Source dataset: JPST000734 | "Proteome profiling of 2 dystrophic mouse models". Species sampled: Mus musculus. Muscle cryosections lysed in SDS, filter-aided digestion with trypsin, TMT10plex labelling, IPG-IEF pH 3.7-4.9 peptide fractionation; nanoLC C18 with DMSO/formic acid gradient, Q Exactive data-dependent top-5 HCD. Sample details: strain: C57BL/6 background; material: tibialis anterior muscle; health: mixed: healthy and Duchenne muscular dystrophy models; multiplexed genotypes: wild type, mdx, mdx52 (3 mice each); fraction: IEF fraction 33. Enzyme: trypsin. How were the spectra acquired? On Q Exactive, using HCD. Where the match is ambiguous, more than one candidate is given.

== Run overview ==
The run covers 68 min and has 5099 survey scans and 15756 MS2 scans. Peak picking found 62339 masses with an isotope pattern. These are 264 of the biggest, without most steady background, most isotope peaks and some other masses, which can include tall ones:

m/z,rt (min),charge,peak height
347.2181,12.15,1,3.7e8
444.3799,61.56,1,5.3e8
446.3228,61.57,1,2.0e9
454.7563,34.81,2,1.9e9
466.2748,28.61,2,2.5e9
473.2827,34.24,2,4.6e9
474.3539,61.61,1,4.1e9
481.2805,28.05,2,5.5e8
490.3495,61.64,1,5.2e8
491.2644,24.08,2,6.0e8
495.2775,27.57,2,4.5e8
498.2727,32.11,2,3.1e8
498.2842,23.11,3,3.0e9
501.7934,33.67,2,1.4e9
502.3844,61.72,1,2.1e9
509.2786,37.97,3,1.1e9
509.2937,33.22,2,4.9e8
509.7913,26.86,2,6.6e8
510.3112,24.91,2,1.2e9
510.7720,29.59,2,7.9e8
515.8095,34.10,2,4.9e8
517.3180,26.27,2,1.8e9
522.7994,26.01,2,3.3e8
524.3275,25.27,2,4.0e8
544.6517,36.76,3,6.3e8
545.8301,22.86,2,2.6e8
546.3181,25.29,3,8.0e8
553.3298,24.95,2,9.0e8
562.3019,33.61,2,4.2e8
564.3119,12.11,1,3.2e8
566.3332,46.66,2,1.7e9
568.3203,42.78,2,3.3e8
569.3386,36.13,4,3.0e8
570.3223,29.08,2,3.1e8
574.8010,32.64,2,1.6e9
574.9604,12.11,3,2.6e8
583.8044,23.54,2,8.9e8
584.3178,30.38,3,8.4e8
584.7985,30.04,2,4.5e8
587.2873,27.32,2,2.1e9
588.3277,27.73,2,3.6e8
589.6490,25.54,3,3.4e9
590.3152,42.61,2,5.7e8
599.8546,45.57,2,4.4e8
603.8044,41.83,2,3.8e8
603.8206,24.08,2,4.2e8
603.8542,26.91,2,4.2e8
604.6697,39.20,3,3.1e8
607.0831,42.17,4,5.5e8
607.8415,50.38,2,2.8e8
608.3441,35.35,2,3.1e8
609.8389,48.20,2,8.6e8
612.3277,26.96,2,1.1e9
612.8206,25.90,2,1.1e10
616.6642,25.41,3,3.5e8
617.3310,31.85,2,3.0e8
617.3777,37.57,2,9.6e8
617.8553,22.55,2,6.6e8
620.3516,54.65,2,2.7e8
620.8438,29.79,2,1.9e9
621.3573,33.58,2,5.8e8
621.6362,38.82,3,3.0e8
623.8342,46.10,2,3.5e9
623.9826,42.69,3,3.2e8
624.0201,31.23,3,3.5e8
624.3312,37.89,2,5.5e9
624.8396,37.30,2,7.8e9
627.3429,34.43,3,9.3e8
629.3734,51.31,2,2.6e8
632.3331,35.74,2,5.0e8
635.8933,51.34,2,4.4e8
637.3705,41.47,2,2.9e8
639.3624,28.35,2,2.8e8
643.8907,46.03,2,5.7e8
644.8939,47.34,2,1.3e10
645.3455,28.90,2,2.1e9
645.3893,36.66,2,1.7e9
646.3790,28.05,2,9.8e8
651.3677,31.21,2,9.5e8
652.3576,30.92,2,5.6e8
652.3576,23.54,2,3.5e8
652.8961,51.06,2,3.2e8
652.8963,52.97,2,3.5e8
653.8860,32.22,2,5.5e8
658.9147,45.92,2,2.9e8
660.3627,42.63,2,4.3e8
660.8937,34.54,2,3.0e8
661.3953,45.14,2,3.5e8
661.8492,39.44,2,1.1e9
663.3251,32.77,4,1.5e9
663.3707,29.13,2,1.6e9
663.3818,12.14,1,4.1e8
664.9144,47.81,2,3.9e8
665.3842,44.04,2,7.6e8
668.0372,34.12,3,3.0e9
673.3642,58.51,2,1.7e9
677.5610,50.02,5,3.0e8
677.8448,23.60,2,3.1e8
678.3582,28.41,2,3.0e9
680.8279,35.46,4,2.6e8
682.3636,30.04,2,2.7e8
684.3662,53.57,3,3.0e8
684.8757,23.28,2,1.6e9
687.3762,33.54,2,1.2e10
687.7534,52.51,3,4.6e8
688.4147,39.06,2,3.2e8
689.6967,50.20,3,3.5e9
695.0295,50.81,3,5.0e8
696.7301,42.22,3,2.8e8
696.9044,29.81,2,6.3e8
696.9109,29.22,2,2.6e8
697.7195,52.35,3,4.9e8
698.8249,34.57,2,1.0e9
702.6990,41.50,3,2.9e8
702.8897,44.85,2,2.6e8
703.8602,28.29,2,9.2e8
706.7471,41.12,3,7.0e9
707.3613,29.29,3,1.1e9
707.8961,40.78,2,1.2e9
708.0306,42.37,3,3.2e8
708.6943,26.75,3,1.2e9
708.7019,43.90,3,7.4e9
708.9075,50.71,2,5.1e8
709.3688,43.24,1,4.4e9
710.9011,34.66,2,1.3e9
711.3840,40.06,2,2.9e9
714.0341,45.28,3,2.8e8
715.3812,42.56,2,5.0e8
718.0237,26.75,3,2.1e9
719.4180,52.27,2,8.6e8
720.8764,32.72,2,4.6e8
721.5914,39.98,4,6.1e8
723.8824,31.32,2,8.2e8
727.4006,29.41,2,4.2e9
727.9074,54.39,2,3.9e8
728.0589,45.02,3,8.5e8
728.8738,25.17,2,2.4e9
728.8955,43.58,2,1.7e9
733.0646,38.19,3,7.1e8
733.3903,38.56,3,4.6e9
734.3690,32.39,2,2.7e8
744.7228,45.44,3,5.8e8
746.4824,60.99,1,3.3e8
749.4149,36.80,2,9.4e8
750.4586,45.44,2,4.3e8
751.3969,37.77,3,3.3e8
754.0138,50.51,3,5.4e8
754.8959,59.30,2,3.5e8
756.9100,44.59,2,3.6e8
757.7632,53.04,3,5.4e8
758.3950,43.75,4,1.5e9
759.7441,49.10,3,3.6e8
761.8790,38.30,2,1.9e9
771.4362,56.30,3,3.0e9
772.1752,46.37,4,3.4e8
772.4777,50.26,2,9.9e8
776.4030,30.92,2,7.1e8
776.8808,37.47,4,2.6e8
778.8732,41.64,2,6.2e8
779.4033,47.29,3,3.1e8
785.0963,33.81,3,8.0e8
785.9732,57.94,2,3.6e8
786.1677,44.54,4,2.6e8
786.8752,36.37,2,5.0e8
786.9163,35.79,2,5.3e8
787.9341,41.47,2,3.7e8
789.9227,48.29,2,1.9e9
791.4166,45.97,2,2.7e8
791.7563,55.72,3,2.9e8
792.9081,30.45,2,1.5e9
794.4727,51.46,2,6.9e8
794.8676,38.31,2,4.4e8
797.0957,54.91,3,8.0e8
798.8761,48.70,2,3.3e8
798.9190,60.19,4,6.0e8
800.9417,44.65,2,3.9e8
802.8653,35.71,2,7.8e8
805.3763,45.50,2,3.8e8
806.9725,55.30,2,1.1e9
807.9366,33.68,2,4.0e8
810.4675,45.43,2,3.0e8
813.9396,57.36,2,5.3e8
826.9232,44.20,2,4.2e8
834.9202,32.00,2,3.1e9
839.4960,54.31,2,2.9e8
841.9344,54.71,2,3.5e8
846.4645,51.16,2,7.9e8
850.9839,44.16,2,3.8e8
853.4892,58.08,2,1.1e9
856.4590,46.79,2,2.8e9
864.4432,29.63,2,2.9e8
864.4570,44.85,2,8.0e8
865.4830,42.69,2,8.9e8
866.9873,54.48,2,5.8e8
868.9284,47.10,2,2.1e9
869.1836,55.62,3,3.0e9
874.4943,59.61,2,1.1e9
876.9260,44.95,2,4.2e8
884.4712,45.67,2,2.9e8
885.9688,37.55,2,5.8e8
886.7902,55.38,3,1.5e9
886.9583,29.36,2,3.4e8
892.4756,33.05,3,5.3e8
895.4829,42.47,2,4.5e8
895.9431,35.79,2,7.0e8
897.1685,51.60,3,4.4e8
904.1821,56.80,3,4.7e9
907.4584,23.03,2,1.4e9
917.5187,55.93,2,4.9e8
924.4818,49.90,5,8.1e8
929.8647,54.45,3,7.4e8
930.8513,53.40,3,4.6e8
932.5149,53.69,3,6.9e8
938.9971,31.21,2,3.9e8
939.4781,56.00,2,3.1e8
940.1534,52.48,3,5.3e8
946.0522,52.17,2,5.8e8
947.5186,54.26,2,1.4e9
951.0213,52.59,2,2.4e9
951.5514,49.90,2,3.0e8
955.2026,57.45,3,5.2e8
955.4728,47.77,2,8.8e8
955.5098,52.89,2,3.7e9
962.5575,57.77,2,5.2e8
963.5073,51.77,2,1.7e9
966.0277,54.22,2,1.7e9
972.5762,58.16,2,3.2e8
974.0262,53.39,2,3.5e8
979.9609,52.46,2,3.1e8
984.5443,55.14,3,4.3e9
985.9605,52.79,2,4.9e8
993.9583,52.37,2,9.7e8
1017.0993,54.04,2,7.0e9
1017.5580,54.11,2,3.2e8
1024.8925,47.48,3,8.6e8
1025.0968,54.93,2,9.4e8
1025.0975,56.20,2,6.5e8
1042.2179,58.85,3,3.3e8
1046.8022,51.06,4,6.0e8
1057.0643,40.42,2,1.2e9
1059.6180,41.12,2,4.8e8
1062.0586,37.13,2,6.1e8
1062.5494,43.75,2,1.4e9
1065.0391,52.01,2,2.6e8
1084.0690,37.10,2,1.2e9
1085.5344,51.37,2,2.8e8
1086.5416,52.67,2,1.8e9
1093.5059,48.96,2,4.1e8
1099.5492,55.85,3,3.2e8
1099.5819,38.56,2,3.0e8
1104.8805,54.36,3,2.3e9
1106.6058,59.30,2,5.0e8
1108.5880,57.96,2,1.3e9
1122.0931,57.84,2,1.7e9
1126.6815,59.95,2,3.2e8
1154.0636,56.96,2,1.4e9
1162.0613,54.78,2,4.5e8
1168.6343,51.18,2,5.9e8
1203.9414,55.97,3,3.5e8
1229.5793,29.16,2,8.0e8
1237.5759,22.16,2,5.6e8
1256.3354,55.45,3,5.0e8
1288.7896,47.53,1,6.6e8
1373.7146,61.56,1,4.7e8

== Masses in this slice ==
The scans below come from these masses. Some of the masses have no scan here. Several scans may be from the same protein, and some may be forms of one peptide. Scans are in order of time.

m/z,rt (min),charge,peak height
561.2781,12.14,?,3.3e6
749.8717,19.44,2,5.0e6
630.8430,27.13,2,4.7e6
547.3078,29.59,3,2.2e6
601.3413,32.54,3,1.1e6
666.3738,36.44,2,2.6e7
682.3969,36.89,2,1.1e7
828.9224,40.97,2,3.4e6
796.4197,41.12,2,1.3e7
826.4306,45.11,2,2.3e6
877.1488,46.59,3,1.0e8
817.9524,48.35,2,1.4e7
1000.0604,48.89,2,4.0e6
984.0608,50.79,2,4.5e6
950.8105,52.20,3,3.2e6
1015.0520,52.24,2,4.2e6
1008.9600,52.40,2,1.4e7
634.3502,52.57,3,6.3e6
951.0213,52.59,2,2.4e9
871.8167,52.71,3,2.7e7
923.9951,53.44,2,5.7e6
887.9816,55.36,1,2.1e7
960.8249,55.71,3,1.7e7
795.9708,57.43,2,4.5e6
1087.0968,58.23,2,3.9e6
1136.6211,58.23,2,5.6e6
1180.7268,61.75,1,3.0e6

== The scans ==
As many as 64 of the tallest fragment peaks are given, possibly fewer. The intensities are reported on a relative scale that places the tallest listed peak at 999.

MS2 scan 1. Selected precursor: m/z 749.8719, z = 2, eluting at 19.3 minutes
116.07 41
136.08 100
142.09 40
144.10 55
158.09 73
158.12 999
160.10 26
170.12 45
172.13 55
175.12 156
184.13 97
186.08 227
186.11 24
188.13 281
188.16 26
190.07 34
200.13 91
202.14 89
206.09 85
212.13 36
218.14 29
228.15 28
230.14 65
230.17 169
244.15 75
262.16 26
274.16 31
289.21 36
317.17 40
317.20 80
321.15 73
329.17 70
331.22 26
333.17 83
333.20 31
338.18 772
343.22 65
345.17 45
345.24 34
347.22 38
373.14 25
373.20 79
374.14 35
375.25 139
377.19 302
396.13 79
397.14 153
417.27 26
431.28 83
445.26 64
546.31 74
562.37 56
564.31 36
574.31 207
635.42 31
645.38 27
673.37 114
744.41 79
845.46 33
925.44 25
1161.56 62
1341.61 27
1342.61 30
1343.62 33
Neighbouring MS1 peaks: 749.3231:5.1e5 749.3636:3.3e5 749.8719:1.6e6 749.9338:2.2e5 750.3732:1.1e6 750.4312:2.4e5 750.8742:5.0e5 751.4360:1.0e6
Peptide call: (+229.16)-SQEVATNSN(+0.98)YR (99%)
From: Nebulin (Neb, A0A571BF58)
Explained peaks:
338.18 y2
574.31 b3
230.17 whole tag
175.12 y1
673.37 b4
136.08 imm Y
317.20 b1
744.41 b5
546.31 a3
321.15 y2-NH3
158.09 y1-NH3
445.26 b2
1161.56 b9
289.21 a1
845.46 b6
645.38 a4
417.27 a2
925.44 y8

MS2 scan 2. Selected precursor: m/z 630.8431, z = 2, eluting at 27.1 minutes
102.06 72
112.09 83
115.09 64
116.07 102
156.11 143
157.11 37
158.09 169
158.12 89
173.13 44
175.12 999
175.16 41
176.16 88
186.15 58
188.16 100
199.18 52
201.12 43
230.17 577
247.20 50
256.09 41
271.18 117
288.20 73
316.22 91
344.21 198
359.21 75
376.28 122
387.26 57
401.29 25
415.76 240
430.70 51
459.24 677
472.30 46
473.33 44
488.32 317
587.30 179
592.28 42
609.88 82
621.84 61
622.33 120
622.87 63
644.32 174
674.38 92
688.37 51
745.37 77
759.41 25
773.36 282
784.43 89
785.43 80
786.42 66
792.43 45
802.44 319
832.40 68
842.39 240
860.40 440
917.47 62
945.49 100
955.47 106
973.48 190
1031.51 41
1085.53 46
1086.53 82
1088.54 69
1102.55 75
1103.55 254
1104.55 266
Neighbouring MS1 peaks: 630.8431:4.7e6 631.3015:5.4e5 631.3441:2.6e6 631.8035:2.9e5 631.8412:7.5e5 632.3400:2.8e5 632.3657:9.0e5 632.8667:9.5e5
Peptide call: (+229.16)-NDQGESLIR (99%)
From: Protein MON2 homolog (Mon2, Q80TL7)
Explained peaks:
175.12 y1
459.24 b2
230.17 whole tag
860.40 b6
802.44 y7
488.32 y4
773.36 b5
842.39 b6-H2O
344.21 b1
973.48 b7
587.30 b3
644.32 b4
158.09 y1-NH3
622.33 precursor-NH3^2+
271.18 y2-NH3
955.47 b7-H2O
945.49 a7
674.38 y6
316.22 a1
784.43 y7-H2O
112.09 imm R-NH3
745.37 a5
288.20 y2
102.06 imm E
832.40 a6
917.47 y8
621.84 precursor-H2O^2+
173.13 SL-CO internal
201.12 SL internal
157.11 y1-H2O
401.29 y3

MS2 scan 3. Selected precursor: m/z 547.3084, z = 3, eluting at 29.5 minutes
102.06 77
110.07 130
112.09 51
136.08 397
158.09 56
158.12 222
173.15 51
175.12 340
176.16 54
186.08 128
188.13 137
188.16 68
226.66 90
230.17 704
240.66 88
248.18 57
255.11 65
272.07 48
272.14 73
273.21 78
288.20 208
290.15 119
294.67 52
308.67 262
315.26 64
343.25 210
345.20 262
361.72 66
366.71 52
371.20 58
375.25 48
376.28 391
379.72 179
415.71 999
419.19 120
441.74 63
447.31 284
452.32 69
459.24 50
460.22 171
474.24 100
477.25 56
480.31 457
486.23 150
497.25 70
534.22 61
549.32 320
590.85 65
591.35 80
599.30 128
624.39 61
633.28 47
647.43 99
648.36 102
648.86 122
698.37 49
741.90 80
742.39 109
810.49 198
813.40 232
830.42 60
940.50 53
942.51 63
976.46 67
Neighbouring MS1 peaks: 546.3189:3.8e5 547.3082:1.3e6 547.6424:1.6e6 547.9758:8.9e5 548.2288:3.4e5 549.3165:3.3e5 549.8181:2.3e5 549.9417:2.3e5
Peptide call: (+229.16)-DDRVDYVTAK(+229.16) (99%)
From: Nebulin (Neb, A0A571BF58)
Explained peaks:
415.71 b5^2+
230.17 whole tag
136.08 imm Y
376.28 y1
447.31 y2
345.20 b1
308.67 b3^2+
813.40 b5-NH3
810.49 y5
460.22 b2
486.23 DRVD internal
599.30 b3-NH3
648.86 y9^2+ 13C
648.36 y9^2+
647.43 y4
591.35 y8^2+ 13C
272.14 DR internal
497.25 b6^2+
976.46 b6-NH3
590.85 y8^2+
830.42 b5
371.20 DRV internal
112.09 imm R-NH3
698.37 b4-NH3

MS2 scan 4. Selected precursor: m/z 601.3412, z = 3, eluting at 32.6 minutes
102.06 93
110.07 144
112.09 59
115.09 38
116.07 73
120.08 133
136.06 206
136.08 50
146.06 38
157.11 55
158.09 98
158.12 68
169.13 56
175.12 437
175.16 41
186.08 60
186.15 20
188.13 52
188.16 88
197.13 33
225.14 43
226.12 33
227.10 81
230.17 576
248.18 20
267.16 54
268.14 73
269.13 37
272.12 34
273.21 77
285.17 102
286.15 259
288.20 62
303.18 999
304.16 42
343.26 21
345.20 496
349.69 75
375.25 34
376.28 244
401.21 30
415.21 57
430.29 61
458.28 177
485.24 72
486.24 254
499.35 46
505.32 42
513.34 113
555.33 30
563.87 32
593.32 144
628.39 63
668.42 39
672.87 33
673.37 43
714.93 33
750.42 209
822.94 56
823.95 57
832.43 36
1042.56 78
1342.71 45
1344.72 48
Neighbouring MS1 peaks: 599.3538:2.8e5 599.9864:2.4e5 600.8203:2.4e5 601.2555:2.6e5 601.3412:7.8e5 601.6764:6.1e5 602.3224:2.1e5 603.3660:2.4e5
Peptide call: (+229.16)-DLPLK(+229.16)TEEDQR (99%)
From: Zinc finger and BTB domain containing 21 (Zbtb21, E9Q444)
Explained peaks:
303.18 y2
230.17 whole tag
345.20 b1
175.12 y1
286.15 y2-NH3
750.42 b9^2+
458.28 b2
513.34 b5^2+
285.17 y2-H2O
158.09 y1-NH3
102.06 imm E
628.39 b7^2+
430.29 a2
112.09 imm R-NH3
157.11 y1-H2O
673.37 y9^2+ 13C
668.42 b4
672.87 y9^2+
563.87 b6^2+
555.33 b3

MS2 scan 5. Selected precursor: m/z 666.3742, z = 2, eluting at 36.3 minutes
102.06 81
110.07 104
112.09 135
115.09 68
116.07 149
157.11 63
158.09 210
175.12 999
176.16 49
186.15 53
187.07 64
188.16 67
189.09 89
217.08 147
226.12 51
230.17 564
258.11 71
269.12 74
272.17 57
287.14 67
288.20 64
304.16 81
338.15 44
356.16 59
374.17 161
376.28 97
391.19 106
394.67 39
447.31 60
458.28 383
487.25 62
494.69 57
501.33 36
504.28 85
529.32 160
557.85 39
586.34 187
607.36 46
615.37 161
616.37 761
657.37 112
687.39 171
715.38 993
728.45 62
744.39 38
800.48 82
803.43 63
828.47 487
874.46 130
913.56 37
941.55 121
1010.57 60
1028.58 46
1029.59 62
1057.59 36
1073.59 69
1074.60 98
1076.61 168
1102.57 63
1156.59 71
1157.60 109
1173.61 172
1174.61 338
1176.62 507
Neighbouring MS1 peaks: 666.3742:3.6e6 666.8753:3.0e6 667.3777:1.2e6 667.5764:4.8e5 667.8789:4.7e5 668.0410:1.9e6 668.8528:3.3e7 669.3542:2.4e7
Peptide call: (+229.16)-K(+100.02)AGEILSER (90%)
From: Nebulin (Neb, A0A571BF58)
Explained peaks:
175.12 y1
715.38 b4
230.17 whole tag
828.47 b5
458.28 b1
158.09 y1-NH3
586.34 b3
687.39 a4
374.17 y3-NH3
529.32 b2
217.08 SE internal
112.09 imm R-NH3
874.46 y8
941.55 b6
657.37 precursor-H2O^2+
391.19 y3
189.09 SE-CO internal
504.28 y4
800.48 a5
304.16 y2
102.06 imm E
258.11 AGE internal
287.14 y2-NH3
187.07 GE internal
803.43 y7
157.11 y1-H2O
487.25 y4-NH3
1010.57 b7-H2O
1028.58 b7
913.56 a6
501.33 a2

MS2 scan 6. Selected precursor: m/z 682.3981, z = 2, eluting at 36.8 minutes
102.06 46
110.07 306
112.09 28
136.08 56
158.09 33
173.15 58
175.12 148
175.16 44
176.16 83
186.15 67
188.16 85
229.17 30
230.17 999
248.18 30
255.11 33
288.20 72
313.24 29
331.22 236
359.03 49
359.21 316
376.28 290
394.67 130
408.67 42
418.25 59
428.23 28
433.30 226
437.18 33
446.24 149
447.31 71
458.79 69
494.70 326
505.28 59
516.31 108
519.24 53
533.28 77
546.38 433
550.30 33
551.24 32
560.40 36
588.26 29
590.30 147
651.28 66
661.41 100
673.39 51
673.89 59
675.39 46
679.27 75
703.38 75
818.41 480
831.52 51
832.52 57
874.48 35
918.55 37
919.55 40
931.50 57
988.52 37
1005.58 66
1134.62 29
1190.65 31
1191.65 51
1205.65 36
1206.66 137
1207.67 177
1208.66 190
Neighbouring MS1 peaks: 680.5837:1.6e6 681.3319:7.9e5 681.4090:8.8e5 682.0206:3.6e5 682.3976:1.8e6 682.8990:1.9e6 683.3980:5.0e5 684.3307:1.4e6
Peptide call: (+229.16)-ESSGLN(+0.98)LGK(+229.16) (99%)
From: Myozenin-1 (Myoz1, Q9JK37)
Explained peaks:
230.17 whole tag
818.41 b6
546.38 y3
359.21 b1
376.28 y1
331.22 a1
433.30 y2
446.24 b2
590.30 b4
661.41 y4
533.28 b3
703.38 b5
1005.58 y8
505.28 a3
673.89 precursor-H2O^2+ 13C
418.25 a2
931.50 b7
831.52 y6
673.39 precursor-H2O^2+
102.06 imm E
675.39 a5
919.55 y7 13C
988.52 b8
918.55 y7
428.23 b2-H2O

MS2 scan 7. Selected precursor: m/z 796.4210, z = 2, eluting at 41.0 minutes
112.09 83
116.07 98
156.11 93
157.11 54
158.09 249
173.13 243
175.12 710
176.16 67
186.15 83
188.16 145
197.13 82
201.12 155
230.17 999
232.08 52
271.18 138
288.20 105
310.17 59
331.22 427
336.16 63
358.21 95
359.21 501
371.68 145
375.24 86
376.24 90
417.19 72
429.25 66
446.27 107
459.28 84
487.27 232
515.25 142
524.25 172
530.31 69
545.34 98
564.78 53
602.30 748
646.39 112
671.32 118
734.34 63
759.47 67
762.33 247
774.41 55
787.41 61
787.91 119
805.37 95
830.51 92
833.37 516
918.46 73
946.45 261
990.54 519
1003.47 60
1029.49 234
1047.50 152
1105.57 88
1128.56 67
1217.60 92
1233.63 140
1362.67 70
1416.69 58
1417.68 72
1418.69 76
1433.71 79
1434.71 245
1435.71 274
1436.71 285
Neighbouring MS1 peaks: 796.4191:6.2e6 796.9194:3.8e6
Peptide call: (+229.16)-EQDC(+57.02)ALTVASLR (99%)
From: Deubiquitinase OTUD6B (Otud6b, Q8K2H2)
Explained peaks:
230.17 whole tag
602.30 b3
175.12 y1
990.54 y9
833.37 b5
359.21 b1
331.22 a1
946.45 b6
158.09 y1-NH3
762.33 b4
173.13 TV-CO internal
1029.49 b7-H2O
487.27 b2
201.12 TV internal
1047.50 b7
1233.63 y11
271.18 y2-NH3
787.91 precursor-NH3^2+
646.39 y6
446.27 y4
288.20 y2
545.34 y5
805.37 a5
358.21 y3-NH3
1217.60 b9
830.51 y8
1105.57 y10
375.24 y3
459.28 a2
112.09 imm R-NH3
918.46 a6
1128.56 b8-H2O
759.47 y7
429.25 y4-NH3
734.34 a4
787.41 precursor-H2O^2+
157.11 y1-H2O
232.08 C(+57.02)A internal

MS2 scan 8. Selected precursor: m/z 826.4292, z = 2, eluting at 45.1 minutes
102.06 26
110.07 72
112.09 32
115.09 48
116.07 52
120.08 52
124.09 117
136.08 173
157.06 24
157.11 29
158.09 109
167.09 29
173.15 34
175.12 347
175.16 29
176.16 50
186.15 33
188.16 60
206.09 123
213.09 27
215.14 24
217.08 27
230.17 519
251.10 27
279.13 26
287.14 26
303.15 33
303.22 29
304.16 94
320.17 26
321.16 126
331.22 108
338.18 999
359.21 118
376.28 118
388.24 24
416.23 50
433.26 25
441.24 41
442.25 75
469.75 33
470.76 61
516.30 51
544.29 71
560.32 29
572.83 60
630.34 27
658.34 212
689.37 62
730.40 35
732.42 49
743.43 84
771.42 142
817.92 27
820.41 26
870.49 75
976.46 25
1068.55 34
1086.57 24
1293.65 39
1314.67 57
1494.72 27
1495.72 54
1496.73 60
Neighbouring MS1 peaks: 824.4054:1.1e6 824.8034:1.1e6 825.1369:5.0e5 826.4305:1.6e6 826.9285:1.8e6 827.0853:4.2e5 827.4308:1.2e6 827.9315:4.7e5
Peptide call: unknown

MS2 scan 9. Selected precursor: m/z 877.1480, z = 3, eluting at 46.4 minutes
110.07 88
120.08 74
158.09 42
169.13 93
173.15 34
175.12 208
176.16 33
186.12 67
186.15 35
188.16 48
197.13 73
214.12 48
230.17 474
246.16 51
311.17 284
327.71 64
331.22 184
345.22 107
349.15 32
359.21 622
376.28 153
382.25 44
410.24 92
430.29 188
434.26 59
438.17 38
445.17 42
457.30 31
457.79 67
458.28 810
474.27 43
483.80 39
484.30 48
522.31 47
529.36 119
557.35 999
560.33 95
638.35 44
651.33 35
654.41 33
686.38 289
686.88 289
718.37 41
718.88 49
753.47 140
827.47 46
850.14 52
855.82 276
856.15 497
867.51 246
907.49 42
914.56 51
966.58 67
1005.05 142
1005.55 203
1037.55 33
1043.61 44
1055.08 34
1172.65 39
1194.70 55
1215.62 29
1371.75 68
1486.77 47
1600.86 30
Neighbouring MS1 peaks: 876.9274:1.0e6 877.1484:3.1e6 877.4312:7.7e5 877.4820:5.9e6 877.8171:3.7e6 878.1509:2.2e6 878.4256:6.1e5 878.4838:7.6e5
Peptide call: (+229.16)-EVVPVNVLDAQEEM(+15.99)K(+229.16)EVAR (99%)
From: Bifunctional glutamate/proline--tRNA ligase (Eprs1, Q8CGC7)
Explained peaks:
557.35 b3
458.28 b2
359.21 b1
856.15 precursor-CH4SO^3+ 13C
230.17 whole tag
686.38 y10-CH4SO^2+
686.88 y10-CH4SO^2+ 13C
311.17 PVN internal
855.82 precursor-CH4SO^3+
867.51 b6
175.12 y1
430.29 a2
331.22 a1
753.47 b5
529.36 a3
345.22 y3
169.13 VP-CO internal
410.24 VPVN internal
197.13 VP internal
1371.75 y10-CH4SO
966.58 b7
186.12 VN-CO internal
1194.70 b9
246.16 y2
914.56 y6-CH4SO
718.88 y10^2+ 13C
214.12 VN internal
1486.77 y11-CH4SO
638.35 PVNVLD internal
1043.61 y7-CH4SO
474.27 y4
158.09 y1-NH3
718.37 y10^2+
1172.65 y8-CH4SO
654.41 b4

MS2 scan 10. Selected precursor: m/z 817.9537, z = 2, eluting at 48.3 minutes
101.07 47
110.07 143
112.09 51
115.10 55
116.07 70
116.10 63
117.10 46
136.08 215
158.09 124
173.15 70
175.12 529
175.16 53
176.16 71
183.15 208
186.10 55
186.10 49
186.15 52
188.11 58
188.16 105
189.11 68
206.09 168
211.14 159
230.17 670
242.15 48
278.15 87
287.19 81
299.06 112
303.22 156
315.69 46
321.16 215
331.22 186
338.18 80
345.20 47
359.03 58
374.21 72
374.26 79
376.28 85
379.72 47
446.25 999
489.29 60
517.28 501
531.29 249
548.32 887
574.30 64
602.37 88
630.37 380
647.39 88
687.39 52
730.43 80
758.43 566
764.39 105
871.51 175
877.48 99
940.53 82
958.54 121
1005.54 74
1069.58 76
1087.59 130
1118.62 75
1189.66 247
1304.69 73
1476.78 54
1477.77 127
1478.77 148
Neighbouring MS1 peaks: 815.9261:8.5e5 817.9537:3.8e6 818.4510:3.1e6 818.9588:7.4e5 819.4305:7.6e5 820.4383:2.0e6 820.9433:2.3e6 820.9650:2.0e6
Peptide call: (+229.16)-TN(+0.98)ALQISEPLYR (99%)
From: Nebulin (Neb, A0A571BF58)
Explained peaks:
446.25 b2
548.32 y4
230.17 whole tag
758.43 b5
175.12 y1
517.28 b3
630.37 b4
531.29 y4-NH3
1189.66 y10
321.16 y2-NH3
136.08 imm Y
183.15 PL-CO internal
331.22 b1
871.51 b6
211.14 PL internal
303.22 a1
1087.59 b8
158.09 y1-NH3
958.54 b7
764.39 y6
877.48 y7
602.37 a4
940.53 b7-H2O
730.43 a5
338.18 y2
1069.58 b8-H2O
1118.62 y9
1005.54 y8
1304.69 y11
374.21 PLY internal
489.29 a3
112.09 imm R-NH3
242.15 LQ internal
101.07 imm Q

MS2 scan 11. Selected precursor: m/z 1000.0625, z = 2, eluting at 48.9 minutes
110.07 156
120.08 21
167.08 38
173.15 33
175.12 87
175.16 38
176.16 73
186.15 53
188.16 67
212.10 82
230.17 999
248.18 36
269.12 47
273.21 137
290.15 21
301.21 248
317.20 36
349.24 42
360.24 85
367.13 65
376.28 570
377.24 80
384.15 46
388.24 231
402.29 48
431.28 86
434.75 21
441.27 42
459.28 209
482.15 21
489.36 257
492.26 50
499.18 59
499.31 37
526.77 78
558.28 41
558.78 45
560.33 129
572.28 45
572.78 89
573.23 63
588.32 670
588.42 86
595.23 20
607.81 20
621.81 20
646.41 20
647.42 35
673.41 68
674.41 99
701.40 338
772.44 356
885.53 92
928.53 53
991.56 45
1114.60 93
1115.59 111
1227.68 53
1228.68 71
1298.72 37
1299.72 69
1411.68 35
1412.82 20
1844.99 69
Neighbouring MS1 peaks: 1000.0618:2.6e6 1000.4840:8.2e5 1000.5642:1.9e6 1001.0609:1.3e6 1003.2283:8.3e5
Peptide call: (+229.16)-ASAELALGEN(-17.03)NEVLK(+229.16) (35%); or (+229.16)-ASAELALGENN(-17.03)EVLK(+229.16) (35%); or something else (30%)
The fragments leave the site open.
From: Aspartate aminotransferase, mitochondrial (Got2, P05202), if the peptide is right
Explained peaks (first sequence):
230.17 whole tag
588.32 b4
376.28 y1
772.44 b6
701.40 b5
489.36 y2
301.21 b1
388.24 b2
459.28 b3
273.21 a1
560.33 a4
1114.60 y8
885.53 b7
431.28 a3
588.42 y3
360.24 a2
1228.68 y9 13C
673.41 a5
928.53 y6
1227.68 y9
441.27 b3-H2O
1298.72 y10

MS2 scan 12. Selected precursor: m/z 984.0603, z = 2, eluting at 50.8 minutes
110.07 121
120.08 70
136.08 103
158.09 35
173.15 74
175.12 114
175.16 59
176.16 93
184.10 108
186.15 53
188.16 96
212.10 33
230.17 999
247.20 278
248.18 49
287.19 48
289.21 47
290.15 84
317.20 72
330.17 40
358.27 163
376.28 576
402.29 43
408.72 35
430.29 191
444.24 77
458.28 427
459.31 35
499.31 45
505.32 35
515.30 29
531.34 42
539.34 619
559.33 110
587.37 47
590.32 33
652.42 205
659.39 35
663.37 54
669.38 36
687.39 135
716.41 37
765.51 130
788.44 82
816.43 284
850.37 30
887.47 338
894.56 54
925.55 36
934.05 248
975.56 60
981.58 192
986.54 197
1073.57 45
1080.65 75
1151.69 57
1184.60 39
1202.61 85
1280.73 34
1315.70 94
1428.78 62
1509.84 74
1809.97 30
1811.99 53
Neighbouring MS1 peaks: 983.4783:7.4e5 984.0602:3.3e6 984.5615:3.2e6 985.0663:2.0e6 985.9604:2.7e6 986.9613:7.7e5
Peptide call: (+229.16)-K(+100.02)TQEAVSELIYK(+229.16) (90%)
From: Nebulin (Neb, A0A571BF58)
Explained peaks:
230.17 whole tag
539.34 y2
376.28 y1
458.28 b1
887.47 b5
816.43 b4
652.42 y3
986.54 b6
981.58 y6
430.29 a1
358.27 y1-H2O
687.39 b3
765.51 y4
559.33 b2
136.08 imm Y
1315.70 b9
1202.61 b8
788.44 a4
1080.65 y7
1509.84 y11
1428.78 b10
1151.69 y8
894.56 y5
1073.57 b7
531.34 a2
330.17 SEL internal
1184.60 b8-H2O
669.38 b3-H2O
659.39 a3
1280.73 y9

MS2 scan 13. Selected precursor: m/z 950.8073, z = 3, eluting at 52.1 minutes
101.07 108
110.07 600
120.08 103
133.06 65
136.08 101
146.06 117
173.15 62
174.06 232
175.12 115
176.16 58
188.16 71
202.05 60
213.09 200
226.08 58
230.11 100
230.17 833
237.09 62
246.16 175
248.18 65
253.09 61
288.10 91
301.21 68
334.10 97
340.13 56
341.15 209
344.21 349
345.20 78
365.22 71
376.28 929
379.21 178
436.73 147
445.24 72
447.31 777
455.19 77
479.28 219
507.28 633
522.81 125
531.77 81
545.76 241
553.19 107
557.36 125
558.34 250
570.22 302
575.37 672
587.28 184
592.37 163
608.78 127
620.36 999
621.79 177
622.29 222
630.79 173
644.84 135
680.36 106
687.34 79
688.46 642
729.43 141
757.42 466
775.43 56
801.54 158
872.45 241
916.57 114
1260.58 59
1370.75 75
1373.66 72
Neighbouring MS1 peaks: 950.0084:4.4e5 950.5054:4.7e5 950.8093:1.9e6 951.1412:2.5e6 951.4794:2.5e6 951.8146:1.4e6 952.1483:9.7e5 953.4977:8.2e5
Peptide call: no reliable match

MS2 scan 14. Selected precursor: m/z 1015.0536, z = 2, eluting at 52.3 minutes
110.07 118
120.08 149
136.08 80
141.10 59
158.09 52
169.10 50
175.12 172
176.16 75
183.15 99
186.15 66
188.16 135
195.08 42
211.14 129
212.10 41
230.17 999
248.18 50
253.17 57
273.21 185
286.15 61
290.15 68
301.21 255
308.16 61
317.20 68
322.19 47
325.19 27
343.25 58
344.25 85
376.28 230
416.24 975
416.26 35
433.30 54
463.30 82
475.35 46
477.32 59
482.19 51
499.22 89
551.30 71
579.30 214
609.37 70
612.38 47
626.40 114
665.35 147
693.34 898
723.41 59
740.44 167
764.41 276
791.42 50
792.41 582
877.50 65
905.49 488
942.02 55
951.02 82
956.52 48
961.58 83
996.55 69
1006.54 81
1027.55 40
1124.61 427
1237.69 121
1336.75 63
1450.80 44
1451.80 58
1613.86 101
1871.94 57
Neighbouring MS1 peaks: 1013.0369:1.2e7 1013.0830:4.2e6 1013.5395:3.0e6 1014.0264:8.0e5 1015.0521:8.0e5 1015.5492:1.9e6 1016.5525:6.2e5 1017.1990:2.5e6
Peptide call: (+229.16)-ADYNVLPASENPLLRQ (99%)
From: Nebulin (Neb, A0A571BF58)
Explained peaks:
230.17 whole tag
416.24 b2
693.34 b4
792.41 b5
905.49 b6
1124.61 y10
764.41 a5
301.21 b1
579.30 b3
273.21 a1
740.44 y6
665.35 a4
211.14 LP internal
1237.69 y11
626.40 y5
183.15 LP-CO internal
499.22 PASEN internal
1006.54 precursor-NH3^2+
136.08 imm Y
551.30 a3
609.37 y5-NH3
877.50 a6
1336.75 y12
286.15 y2-NH3
723.41 y6-NH3
141.10 PA-CO internal
1451.80 y13 13C
942.02 b15^2+
169.10 PA internal
956.52 y8
1450.80 y13
212.10 NP internal
1027.55 y9
416.26 y3
325.19 NPL internal

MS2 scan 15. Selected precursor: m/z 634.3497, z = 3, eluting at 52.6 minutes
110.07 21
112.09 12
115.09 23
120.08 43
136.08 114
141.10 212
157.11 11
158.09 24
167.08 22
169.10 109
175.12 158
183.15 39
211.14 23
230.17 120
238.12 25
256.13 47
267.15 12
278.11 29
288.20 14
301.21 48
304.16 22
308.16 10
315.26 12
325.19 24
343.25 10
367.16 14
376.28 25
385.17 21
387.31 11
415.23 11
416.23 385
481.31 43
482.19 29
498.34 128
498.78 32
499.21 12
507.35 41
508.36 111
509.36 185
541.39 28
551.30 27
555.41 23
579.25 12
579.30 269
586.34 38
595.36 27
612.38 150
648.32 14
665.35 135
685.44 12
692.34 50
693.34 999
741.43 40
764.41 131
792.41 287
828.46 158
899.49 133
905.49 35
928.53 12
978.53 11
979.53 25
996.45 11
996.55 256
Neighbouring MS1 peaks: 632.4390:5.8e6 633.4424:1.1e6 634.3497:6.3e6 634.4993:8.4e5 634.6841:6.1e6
Compared with scan 14, this peptide measures about 128.07 Da lighter. Recurring here: scan 14's b1, b2, b3, b4, b5 and b6. Moved by the same mass: scan 14's y5 to 498.34 (y4 here), y6 to 612.38 (y5 here), y8 to 828.46 (y7 here), y9 to 899.49 (y8 here), y10 to 996.55 (y9 here).
Peptide call: (+229.16)-ADYNVLPASENPLLR (99%)
From: Nebulin (Neb, A0A571BF58)
Explained peaks:
693.34 b4
416.23 b2
792.41 b5
579.30 b3
996.55 y9
141.10 PA-CO internal
175.12 y1
828.46 y7
612.38 y5
665.35 a4
899.49 y8
764.41 a5
498.34 y4
230.17 whole tag
136.08 imm Y
169.10 PA internal
301.21 b1
256.13 PAS internal
481.31 y4-NH3
741.43 y6
183.15 LP-CO internal
905.49 b6
498.78 y9^2+
278.11 YN internal
595.36 y5-NH3
551.30 a3
979.53 y9-NH3
238.12 PAS-H2O internal
158.09 y1-NH3
325.19 NPL internal
211.14 LP internal
385.17 PASE internal
288.20 y2
112.09 imm R-NH3
499.21 PASEN internal
157.11 y1-H2O
978.53 y9-H2O

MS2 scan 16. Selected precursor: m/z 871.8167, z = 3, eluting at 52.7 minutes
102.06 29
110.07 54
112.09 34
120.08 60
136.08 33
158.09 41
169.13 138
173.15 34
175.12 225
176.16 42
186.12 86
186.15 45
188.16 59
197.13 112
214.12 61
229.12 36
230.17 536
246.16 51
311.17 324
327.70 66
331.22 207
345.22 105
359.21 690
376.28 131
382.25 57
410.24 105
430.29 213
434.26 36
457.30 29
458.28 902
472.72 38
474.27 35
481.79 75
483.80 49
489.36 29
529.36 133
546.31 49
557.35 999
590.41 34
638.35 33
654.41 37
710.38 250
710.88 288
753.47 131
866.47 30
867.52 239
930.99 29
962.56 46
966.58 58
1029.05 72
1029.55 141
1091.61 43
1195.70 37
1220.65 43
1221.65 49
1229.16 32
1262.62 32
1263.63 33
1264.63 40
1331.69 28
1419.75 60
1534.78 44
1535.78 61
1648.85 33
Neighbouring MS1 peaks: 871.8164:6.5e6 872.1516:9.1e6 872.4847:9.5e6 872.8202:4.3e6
Against scan 9, the neutral mass is about 15.99 Da lighter. The peaks in common include that scan's b4, b5, b6, b7, y1, y2, y3 and y4. Shifted by that mass, divided by the ion's charge: scan 9's y10^2+ to 710.38.
Peptide call: (+229.16)-EVVPVNVLDAQEEMK(+229.16)EVAR (99%)
From: Bifunctional glutamate/proline--tRNA ligase (Eprs1, Q8CGC7)
Explained peaks:
557.35 b3
458.28 b2
359.21 b1
230.17 whole tag
311.17 PVN internal
710.88 y10^2+ 13C
710.38 y10^2+
867.52 b6
175.12 y1
430.29 a2
331.22 a1
1029.55 y16^2+ 13C
169.13 VP-CO internal
529.36 a3
753.47 b5
197.13 VP internal
345.22 y3
410.24 VPVN internal
186.12 VN-CO internal
481.79 y6^2+
1029.05 y16^2+
1535.78 y11 13C
214.12 VN internal
1419.75 y10
966.58 b7
246.16 y2
546.31 y7^2+
1221.65 y8 13C
962.56 y6
1534.78 y11
1091.61 y7
1220.65 y8
158.09 y1-NH3
654.41 b4
229.12 LD internal
474.27 y4
112.09 imm R-NH3
638.35 PVNVLD internal
102.06 imm E
930.99 y14^2+
1331.69 y9-NH3

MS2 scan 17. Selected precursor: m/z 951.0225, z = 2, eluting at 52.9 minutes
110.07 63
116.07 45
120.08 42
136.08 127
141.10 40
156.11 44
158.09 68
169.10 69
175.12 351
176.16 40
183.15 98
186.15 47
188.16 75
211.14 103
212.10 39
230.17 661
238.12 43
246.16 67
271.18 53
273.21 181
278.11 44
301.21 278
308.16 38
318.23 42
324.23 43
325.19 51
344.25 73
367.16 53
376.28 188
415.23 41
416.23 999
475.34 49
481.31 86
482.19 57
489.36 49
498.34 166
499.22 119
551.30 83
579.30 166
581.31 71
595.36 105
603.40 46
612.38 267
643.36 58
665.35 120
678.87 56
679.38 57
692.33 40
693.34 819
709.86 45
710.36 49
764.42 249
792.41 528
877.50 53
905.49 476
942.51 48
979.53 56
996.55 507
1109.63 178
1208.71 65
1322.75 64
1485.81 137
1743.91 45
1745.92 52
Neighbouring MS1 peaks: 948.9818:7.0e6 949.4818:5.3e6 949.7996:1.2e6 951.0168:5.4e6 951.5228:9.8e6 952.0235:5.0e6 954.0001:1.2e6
The same neutral mass as scan 15, in a different charge state and at about the same time. Recurring here: that scan's b3, b4, b5, b6, y1, y4, y5 and y9.
Peptide call: (+229.16)-ADYNVLPASENPLLR (99%)
From: Nebulin (Neb, A0A571BF58)
Explained peaks:
416.23 b2
693.34 b4
230.17 whole tag
792.41 b5
996.55 y9
905.49 b6
175.12 y1
301.21 b1
612.38 y5
764.42 a5
273.21 a1
1109.63 y10
579.30 b3
498.34 y4
1485.81 y13
136.08 imm Y
665.35 a4
499.22 PASEN internal
595.36 y5-NH3
211.14 LP internal
183.15 LP-CO internal
481.31 y4-NH3
551.30 a3
169.10 PA internal
158.09 y1-NH3
1208.71 y11
1322.75 y12
979.53 y9-NH3
271.18 y2-NH3
877.50 a6
325.19 NPL internal
942.51 precursor-NH3^2+
278.11 YN internal
324.23 PLL internal
141.10 PA-CO internal
212.10 NP internal

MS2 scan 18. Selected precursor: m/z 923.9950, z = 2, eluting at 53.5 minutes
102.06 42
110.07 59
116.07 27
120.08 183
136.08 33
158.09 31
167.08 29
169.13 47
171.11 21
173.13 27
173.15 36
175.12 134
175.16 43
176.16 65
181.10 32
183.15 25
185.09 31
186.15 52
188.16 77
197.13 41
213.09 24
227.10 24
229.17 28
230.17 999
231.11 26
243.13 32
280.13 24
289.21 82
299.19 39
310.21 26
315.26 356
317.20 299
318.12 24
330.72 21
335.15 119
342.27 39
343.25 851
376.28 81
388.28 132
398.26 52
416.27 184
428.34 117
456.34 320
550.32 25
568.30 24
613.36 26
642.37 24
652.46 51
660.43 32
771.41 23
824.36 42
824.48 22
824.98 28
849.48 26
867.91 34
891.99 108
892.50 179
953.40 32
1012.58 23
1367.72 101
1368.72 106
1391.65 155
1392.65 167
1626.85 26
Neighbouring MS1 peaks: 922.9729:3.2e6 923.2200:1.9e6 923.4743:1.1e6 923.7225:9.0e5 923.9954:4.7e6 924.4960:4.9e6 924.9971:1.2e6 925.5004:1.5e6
Peptide call: (+229.16)-LIPVIEETTSAEC(+57.02)R (99%)
From: Ras GTPase-activating protein 4 (Rasa4, Q6PFQ7)
Explained peaks:
230.17 whole tag
343.25 b1
315.26 a1
456.34 b2
1392.65 y12 13C
1391.65 y12
175.12 y1
335.15 y2
428.34 a2
652.46 b4
102.06 imm E
824.36 y7
953.40 y8
158.09 y1-NH3
310.21 IPV internal
318.12 y2-NH3
568.30 PVIEE internal

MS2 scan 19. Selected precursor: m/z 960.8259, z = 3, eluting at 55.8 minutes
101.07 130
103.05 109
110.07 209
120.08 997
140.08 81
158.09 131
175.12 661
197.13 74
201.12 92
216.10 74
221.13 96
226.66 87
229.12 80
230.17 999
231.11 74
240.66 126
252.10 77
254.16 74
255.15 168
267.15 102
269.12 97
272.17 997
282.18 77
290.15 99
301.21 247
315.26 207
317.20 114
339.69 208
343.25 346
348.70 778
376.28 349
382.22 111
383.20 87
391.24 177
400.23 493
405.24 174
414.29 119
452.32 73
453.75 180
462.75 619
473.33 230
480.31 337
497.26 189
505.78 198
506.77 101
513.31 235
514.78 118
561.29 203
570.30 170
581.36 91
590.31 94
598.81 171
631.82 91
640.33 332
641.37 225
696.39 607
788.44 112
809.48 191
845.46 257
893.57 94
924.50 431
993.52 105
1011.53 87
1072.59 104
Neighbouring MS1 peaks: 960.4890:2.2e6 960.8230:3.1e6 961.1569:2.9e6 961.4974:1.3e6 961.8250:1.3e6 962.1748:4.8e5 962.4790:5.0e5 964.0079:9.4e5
Peptide call: (+229.16)-IHTDIDSQGTFFTDLNGFQIQPR via the M+1 peak (99%)
From: Alpha-mannosidase 2x (Man2a2, Q8BRK9)
Explained peaks:
230.17 whole tag
120.08 imm F
272.17 y2
348.70 b4^2+
175.12 y1
462.75 b6^2+
696.39 b4
400.23 y3
924.50 b6
343.25 b1
480.31 b2
640.33 b10-H2O^2+
845.46 y7
513.31 y4
641.37 y5
110.07 imm H
339.69 b4-H2O^2+
315.26 a1
561.29 b8-H2O^2+
809.48 b5
497.26 b7-H2O^2+
453.75 b6-H2O^2+
405.24 b5^2+
598.81 b9^2+
570.30 b8^2+
255.15 y2-NH3
158.09 y1-NH3
101.07 imm Q
240.66 b2^2+
788.44 y6
382.22 y3-H2O
993.52 b7-H2O
1072.59 y9
201.12 DI-CO internal
581.36 b3
1011.53 b7
383.20 y3-NH3
229.12 DI internal
282.18 b3-H2O^2+
254.16 y2-H2O
216.10 SQ internal
452.32 a2

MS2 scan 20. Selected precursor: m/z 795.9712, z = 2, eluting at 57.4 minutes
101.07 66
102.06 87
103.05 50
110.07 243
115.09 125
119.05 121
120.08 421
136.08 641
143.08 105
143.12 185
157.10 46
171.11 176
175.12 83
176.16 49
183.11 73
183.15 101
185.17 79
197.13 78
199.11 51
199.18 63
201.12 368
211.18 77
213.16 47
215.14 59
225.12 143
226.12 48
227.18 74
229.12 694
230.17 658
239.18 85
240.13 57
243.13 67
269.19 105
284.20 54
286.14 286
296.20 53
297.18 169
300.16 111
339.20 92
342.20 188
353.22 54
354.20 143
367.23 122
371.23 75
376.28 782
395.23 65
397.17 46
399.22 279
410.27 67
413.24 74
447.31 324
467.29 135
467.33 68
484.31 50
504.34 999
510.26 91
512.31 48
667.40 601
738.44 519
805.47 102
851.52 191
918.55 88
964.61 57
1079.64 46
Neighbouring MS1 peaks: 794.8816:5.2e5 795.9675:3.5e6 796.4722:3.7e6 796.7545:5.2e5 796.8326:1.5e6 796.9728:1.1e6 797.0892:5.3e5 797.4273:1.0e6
Peptide call: VELGIDLLAYGAK(+229.16) (99%)
From: Myozenin-1 (Myoz1, Q9JK37)
Explained peaks:
504.34 y3
376.28 y1
229.12 b2
230.17 whole tag
136.08 imm Y
667.40 y4
738.44 y5
201.12 a2
447.31 y2
286.14 GID internal
399.22 b4
851.52 y6
342.20 b3
143.12 LG-CO internal
171.11 LG internal
225.12 EL-H2O internal
300.16 ELG internal
102.06 imm E
371.23 a4
227.18 LL internal
413.24 ELGI internal
243.13 EL internal
199.18 LL-CO internal
215.14 EL-CO internal
964.61 y7
284.20 LGI internal
484.31 a5
512.31 b5
1079.64 y8

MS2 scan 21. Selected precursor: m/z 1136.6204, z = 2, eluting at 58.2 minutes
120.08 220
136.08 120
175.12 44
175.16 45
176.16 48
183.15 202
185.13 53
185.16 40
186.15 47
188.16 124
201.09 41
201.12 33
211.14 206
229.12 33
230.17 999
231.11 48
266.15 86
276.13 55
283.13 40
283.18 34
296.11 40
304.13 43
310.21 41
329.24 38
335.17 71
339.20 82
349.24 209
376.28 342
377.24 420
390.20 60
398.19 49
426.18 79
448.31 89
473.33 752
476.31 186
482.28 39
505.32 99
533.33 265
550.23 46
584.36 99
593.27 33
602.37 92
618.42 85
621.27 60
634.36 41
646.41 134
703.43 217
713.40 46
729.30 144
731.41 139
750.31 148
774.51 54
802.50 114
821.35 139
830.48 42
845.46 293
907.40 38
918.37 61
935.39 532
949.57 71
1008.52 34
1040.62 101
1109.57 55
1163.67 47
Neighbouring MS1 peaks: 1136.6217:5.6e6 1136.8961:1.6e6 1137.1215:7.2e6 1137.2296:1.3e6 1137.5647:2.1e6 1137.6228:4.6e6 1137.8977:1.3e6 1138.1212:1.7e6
Peptide call: (+229.16)-FVGLGVFVDTYPNEEK(+229.16) (90%); or (+229.16)-FVGLGVFVDTYNPEEK(+229.16) (10%)
The peaks leave doubt about the order of one residue pair.
From: VIP36-like protein (Lman2l, P59481)
Explained peaks (first sequence):
230.17 whole tag
377.24 b1
376.28 y1
845.46 y5
533.33 b3
120.08 imm F
703.43 b5
349.24 a1
476.31 b2
646.41 b4
136.08 imm Y
802.50 b6
505.32 y2
448.31 a2
618.42 a4
949.57 b7
1109.57 y7
774.51 a6
1163.67 b9
634.36 y3
1008.52 y6

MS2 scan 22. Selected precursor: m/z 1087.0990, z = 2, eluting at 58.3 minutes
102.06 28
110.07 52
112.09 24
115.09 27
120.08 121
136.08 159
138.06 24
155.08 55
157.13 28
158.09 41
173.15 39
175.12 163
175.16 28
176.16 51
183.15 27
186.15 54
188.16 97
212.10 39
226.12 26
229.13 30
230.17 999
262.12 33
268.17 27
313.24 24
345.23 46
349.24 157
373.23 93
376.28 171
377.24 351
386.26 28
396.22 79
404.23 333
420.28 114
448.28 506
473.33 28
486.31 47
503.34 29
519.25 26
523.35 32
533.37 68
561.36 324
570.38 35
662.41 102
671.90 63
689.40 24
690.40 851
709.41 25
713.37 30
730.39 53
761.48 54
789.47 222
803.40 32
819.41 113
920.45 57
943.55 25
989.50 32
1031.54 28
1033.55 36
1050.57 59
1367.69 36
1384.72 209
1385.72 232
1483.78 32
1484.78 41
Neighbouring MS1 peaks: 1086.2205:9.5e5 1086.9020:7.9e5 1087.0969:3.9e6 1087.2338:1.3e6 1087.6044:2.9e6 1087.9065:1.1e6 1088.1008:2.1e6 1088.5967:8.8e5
Peptide call: (+229.16)-FALEVPGLQSVVANDASAR (99%)
From: tRNA (guanine(26)-N(2))-dimethyltransferase (Trmt1, Q3TX08)
Explained peaks:
230.17 whole tag
690.40 b4
448.28 b2
377.24 b1
404.23 y4
561.36 b3
1385.72 y14 13C
789.47 b5
1384.72 y14
175.12 y1
349.24 a1
120.08 imm F
420.28 a2
662.41 a4
396.22 PGLQ internal
533.37 a3
155.08 PG internal
761.48 a5
158.09 y1-NH3
1484.78 y15 13C
1367.69 y14-NH3
803.40 y8
989.50 y10
1483.78 y15
229.13 y2-NH3
102.06 imm E
268.17 PGL internal
519.25 y5
943.55 b7
112.09 imm R-NH3

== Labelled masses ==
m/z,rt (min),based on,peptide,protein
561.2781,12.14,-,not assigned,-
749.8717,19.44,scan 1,(+229.16)-SQEVATNSN(+0.98)YR,Neb
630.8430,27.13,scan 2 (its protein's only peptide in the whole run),(+229.16)-NDQGESLIR,Mon2 (rests on one peptide)
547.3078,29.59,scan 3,(+229.16)-DDRVDYVTAK(+229.16),Neb
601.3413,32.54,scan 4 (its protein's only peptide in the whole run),(+229.16)-DLPLK(+229.16)TEEDQR,Zbtb21 (rests on one peptide)
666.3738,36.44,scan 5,(+229.16)-K(+100.02)AGEILSER,Neb
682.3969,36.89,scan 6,(+229.16)-ESSGLN(+0.98)LGK(+229.16),Myoz1
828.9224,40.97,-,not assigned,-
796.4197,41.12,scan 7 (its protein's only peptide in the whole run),(+229.16)-EQDC(+57.02)ALTVASLR,Otud6b (rests on one peptide)
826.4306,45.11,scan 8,not assigned,-
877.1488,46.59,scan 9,(+229.16)-EVVPVNVLDAQEEM(+15.99)K(+229.16)EVAR,Eprs1
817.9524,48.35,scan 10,(+229.16)-TN(+0.98)ALQISEPLYR,Neb
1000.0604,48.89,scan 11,(+229.16)-ASAELALGEN(-17.03)NEVLK(+229.16) (only a guess),"Got2, if the peptide is right"
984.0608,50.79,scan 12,(+229.16)-K(+100.02)TQEAVSELIYK(+229.16),Neb
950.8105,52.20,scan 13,not assigned,-
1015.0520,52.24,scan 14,(+229.16)-ADYNVLPASENPLLRQ,Neb
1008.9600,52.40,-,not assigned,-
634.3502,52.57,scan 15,(+229.16)-ADYNVLPASENPLLR,Neb
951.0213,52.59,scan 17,(+229.16)-ADYNVLPASENPLLR,Neb
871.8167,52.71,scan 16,(+229.16)-EVVPVNVLDAQEEMK(+229.16)EVAR,Eprs1
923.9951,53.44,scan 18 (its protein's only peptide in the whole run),(+229.16)-LIPVIEETTSAEC(+57.02)R,Rasa4 (rests on one peptide)
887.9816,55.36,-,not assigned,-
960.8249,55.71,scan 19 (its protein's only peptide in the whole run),(+229.16)-IHTDIDSQGTFFTDLNGFQIQPR via the M+1 peak,Man2a2 (rests on one peptide)
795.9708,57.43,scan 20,VELGIDLLAYGAK(+229.16),Myoz1
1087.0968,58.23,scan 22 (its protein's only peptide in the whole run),(+229.16)-FALEVPGLQSVVANDASAR,Trmt1 (rests on one peptide)
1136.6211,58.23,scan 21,(+229.16)-FVGLGVFVDTYPNEEK(+229.16),Lman2l
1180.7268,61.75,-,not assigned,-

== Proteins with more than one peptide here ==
- Scans 1, 3, 5, 10, 12, 14, 15 and 17: 7 peptides of Nebulin (Neb, A0A571BF58). These scans cover residues 354-369, 1635-1645, 1701-1709, 4409-4420, 4884-4893 and 5770-5781 of its 7523 residues.
- Scans 6 and 20: 2 peptides of Myozenin-1 (Myoz1, Q9JK37). These scans cover residues 28-36 and 197-209 of its 296 residues.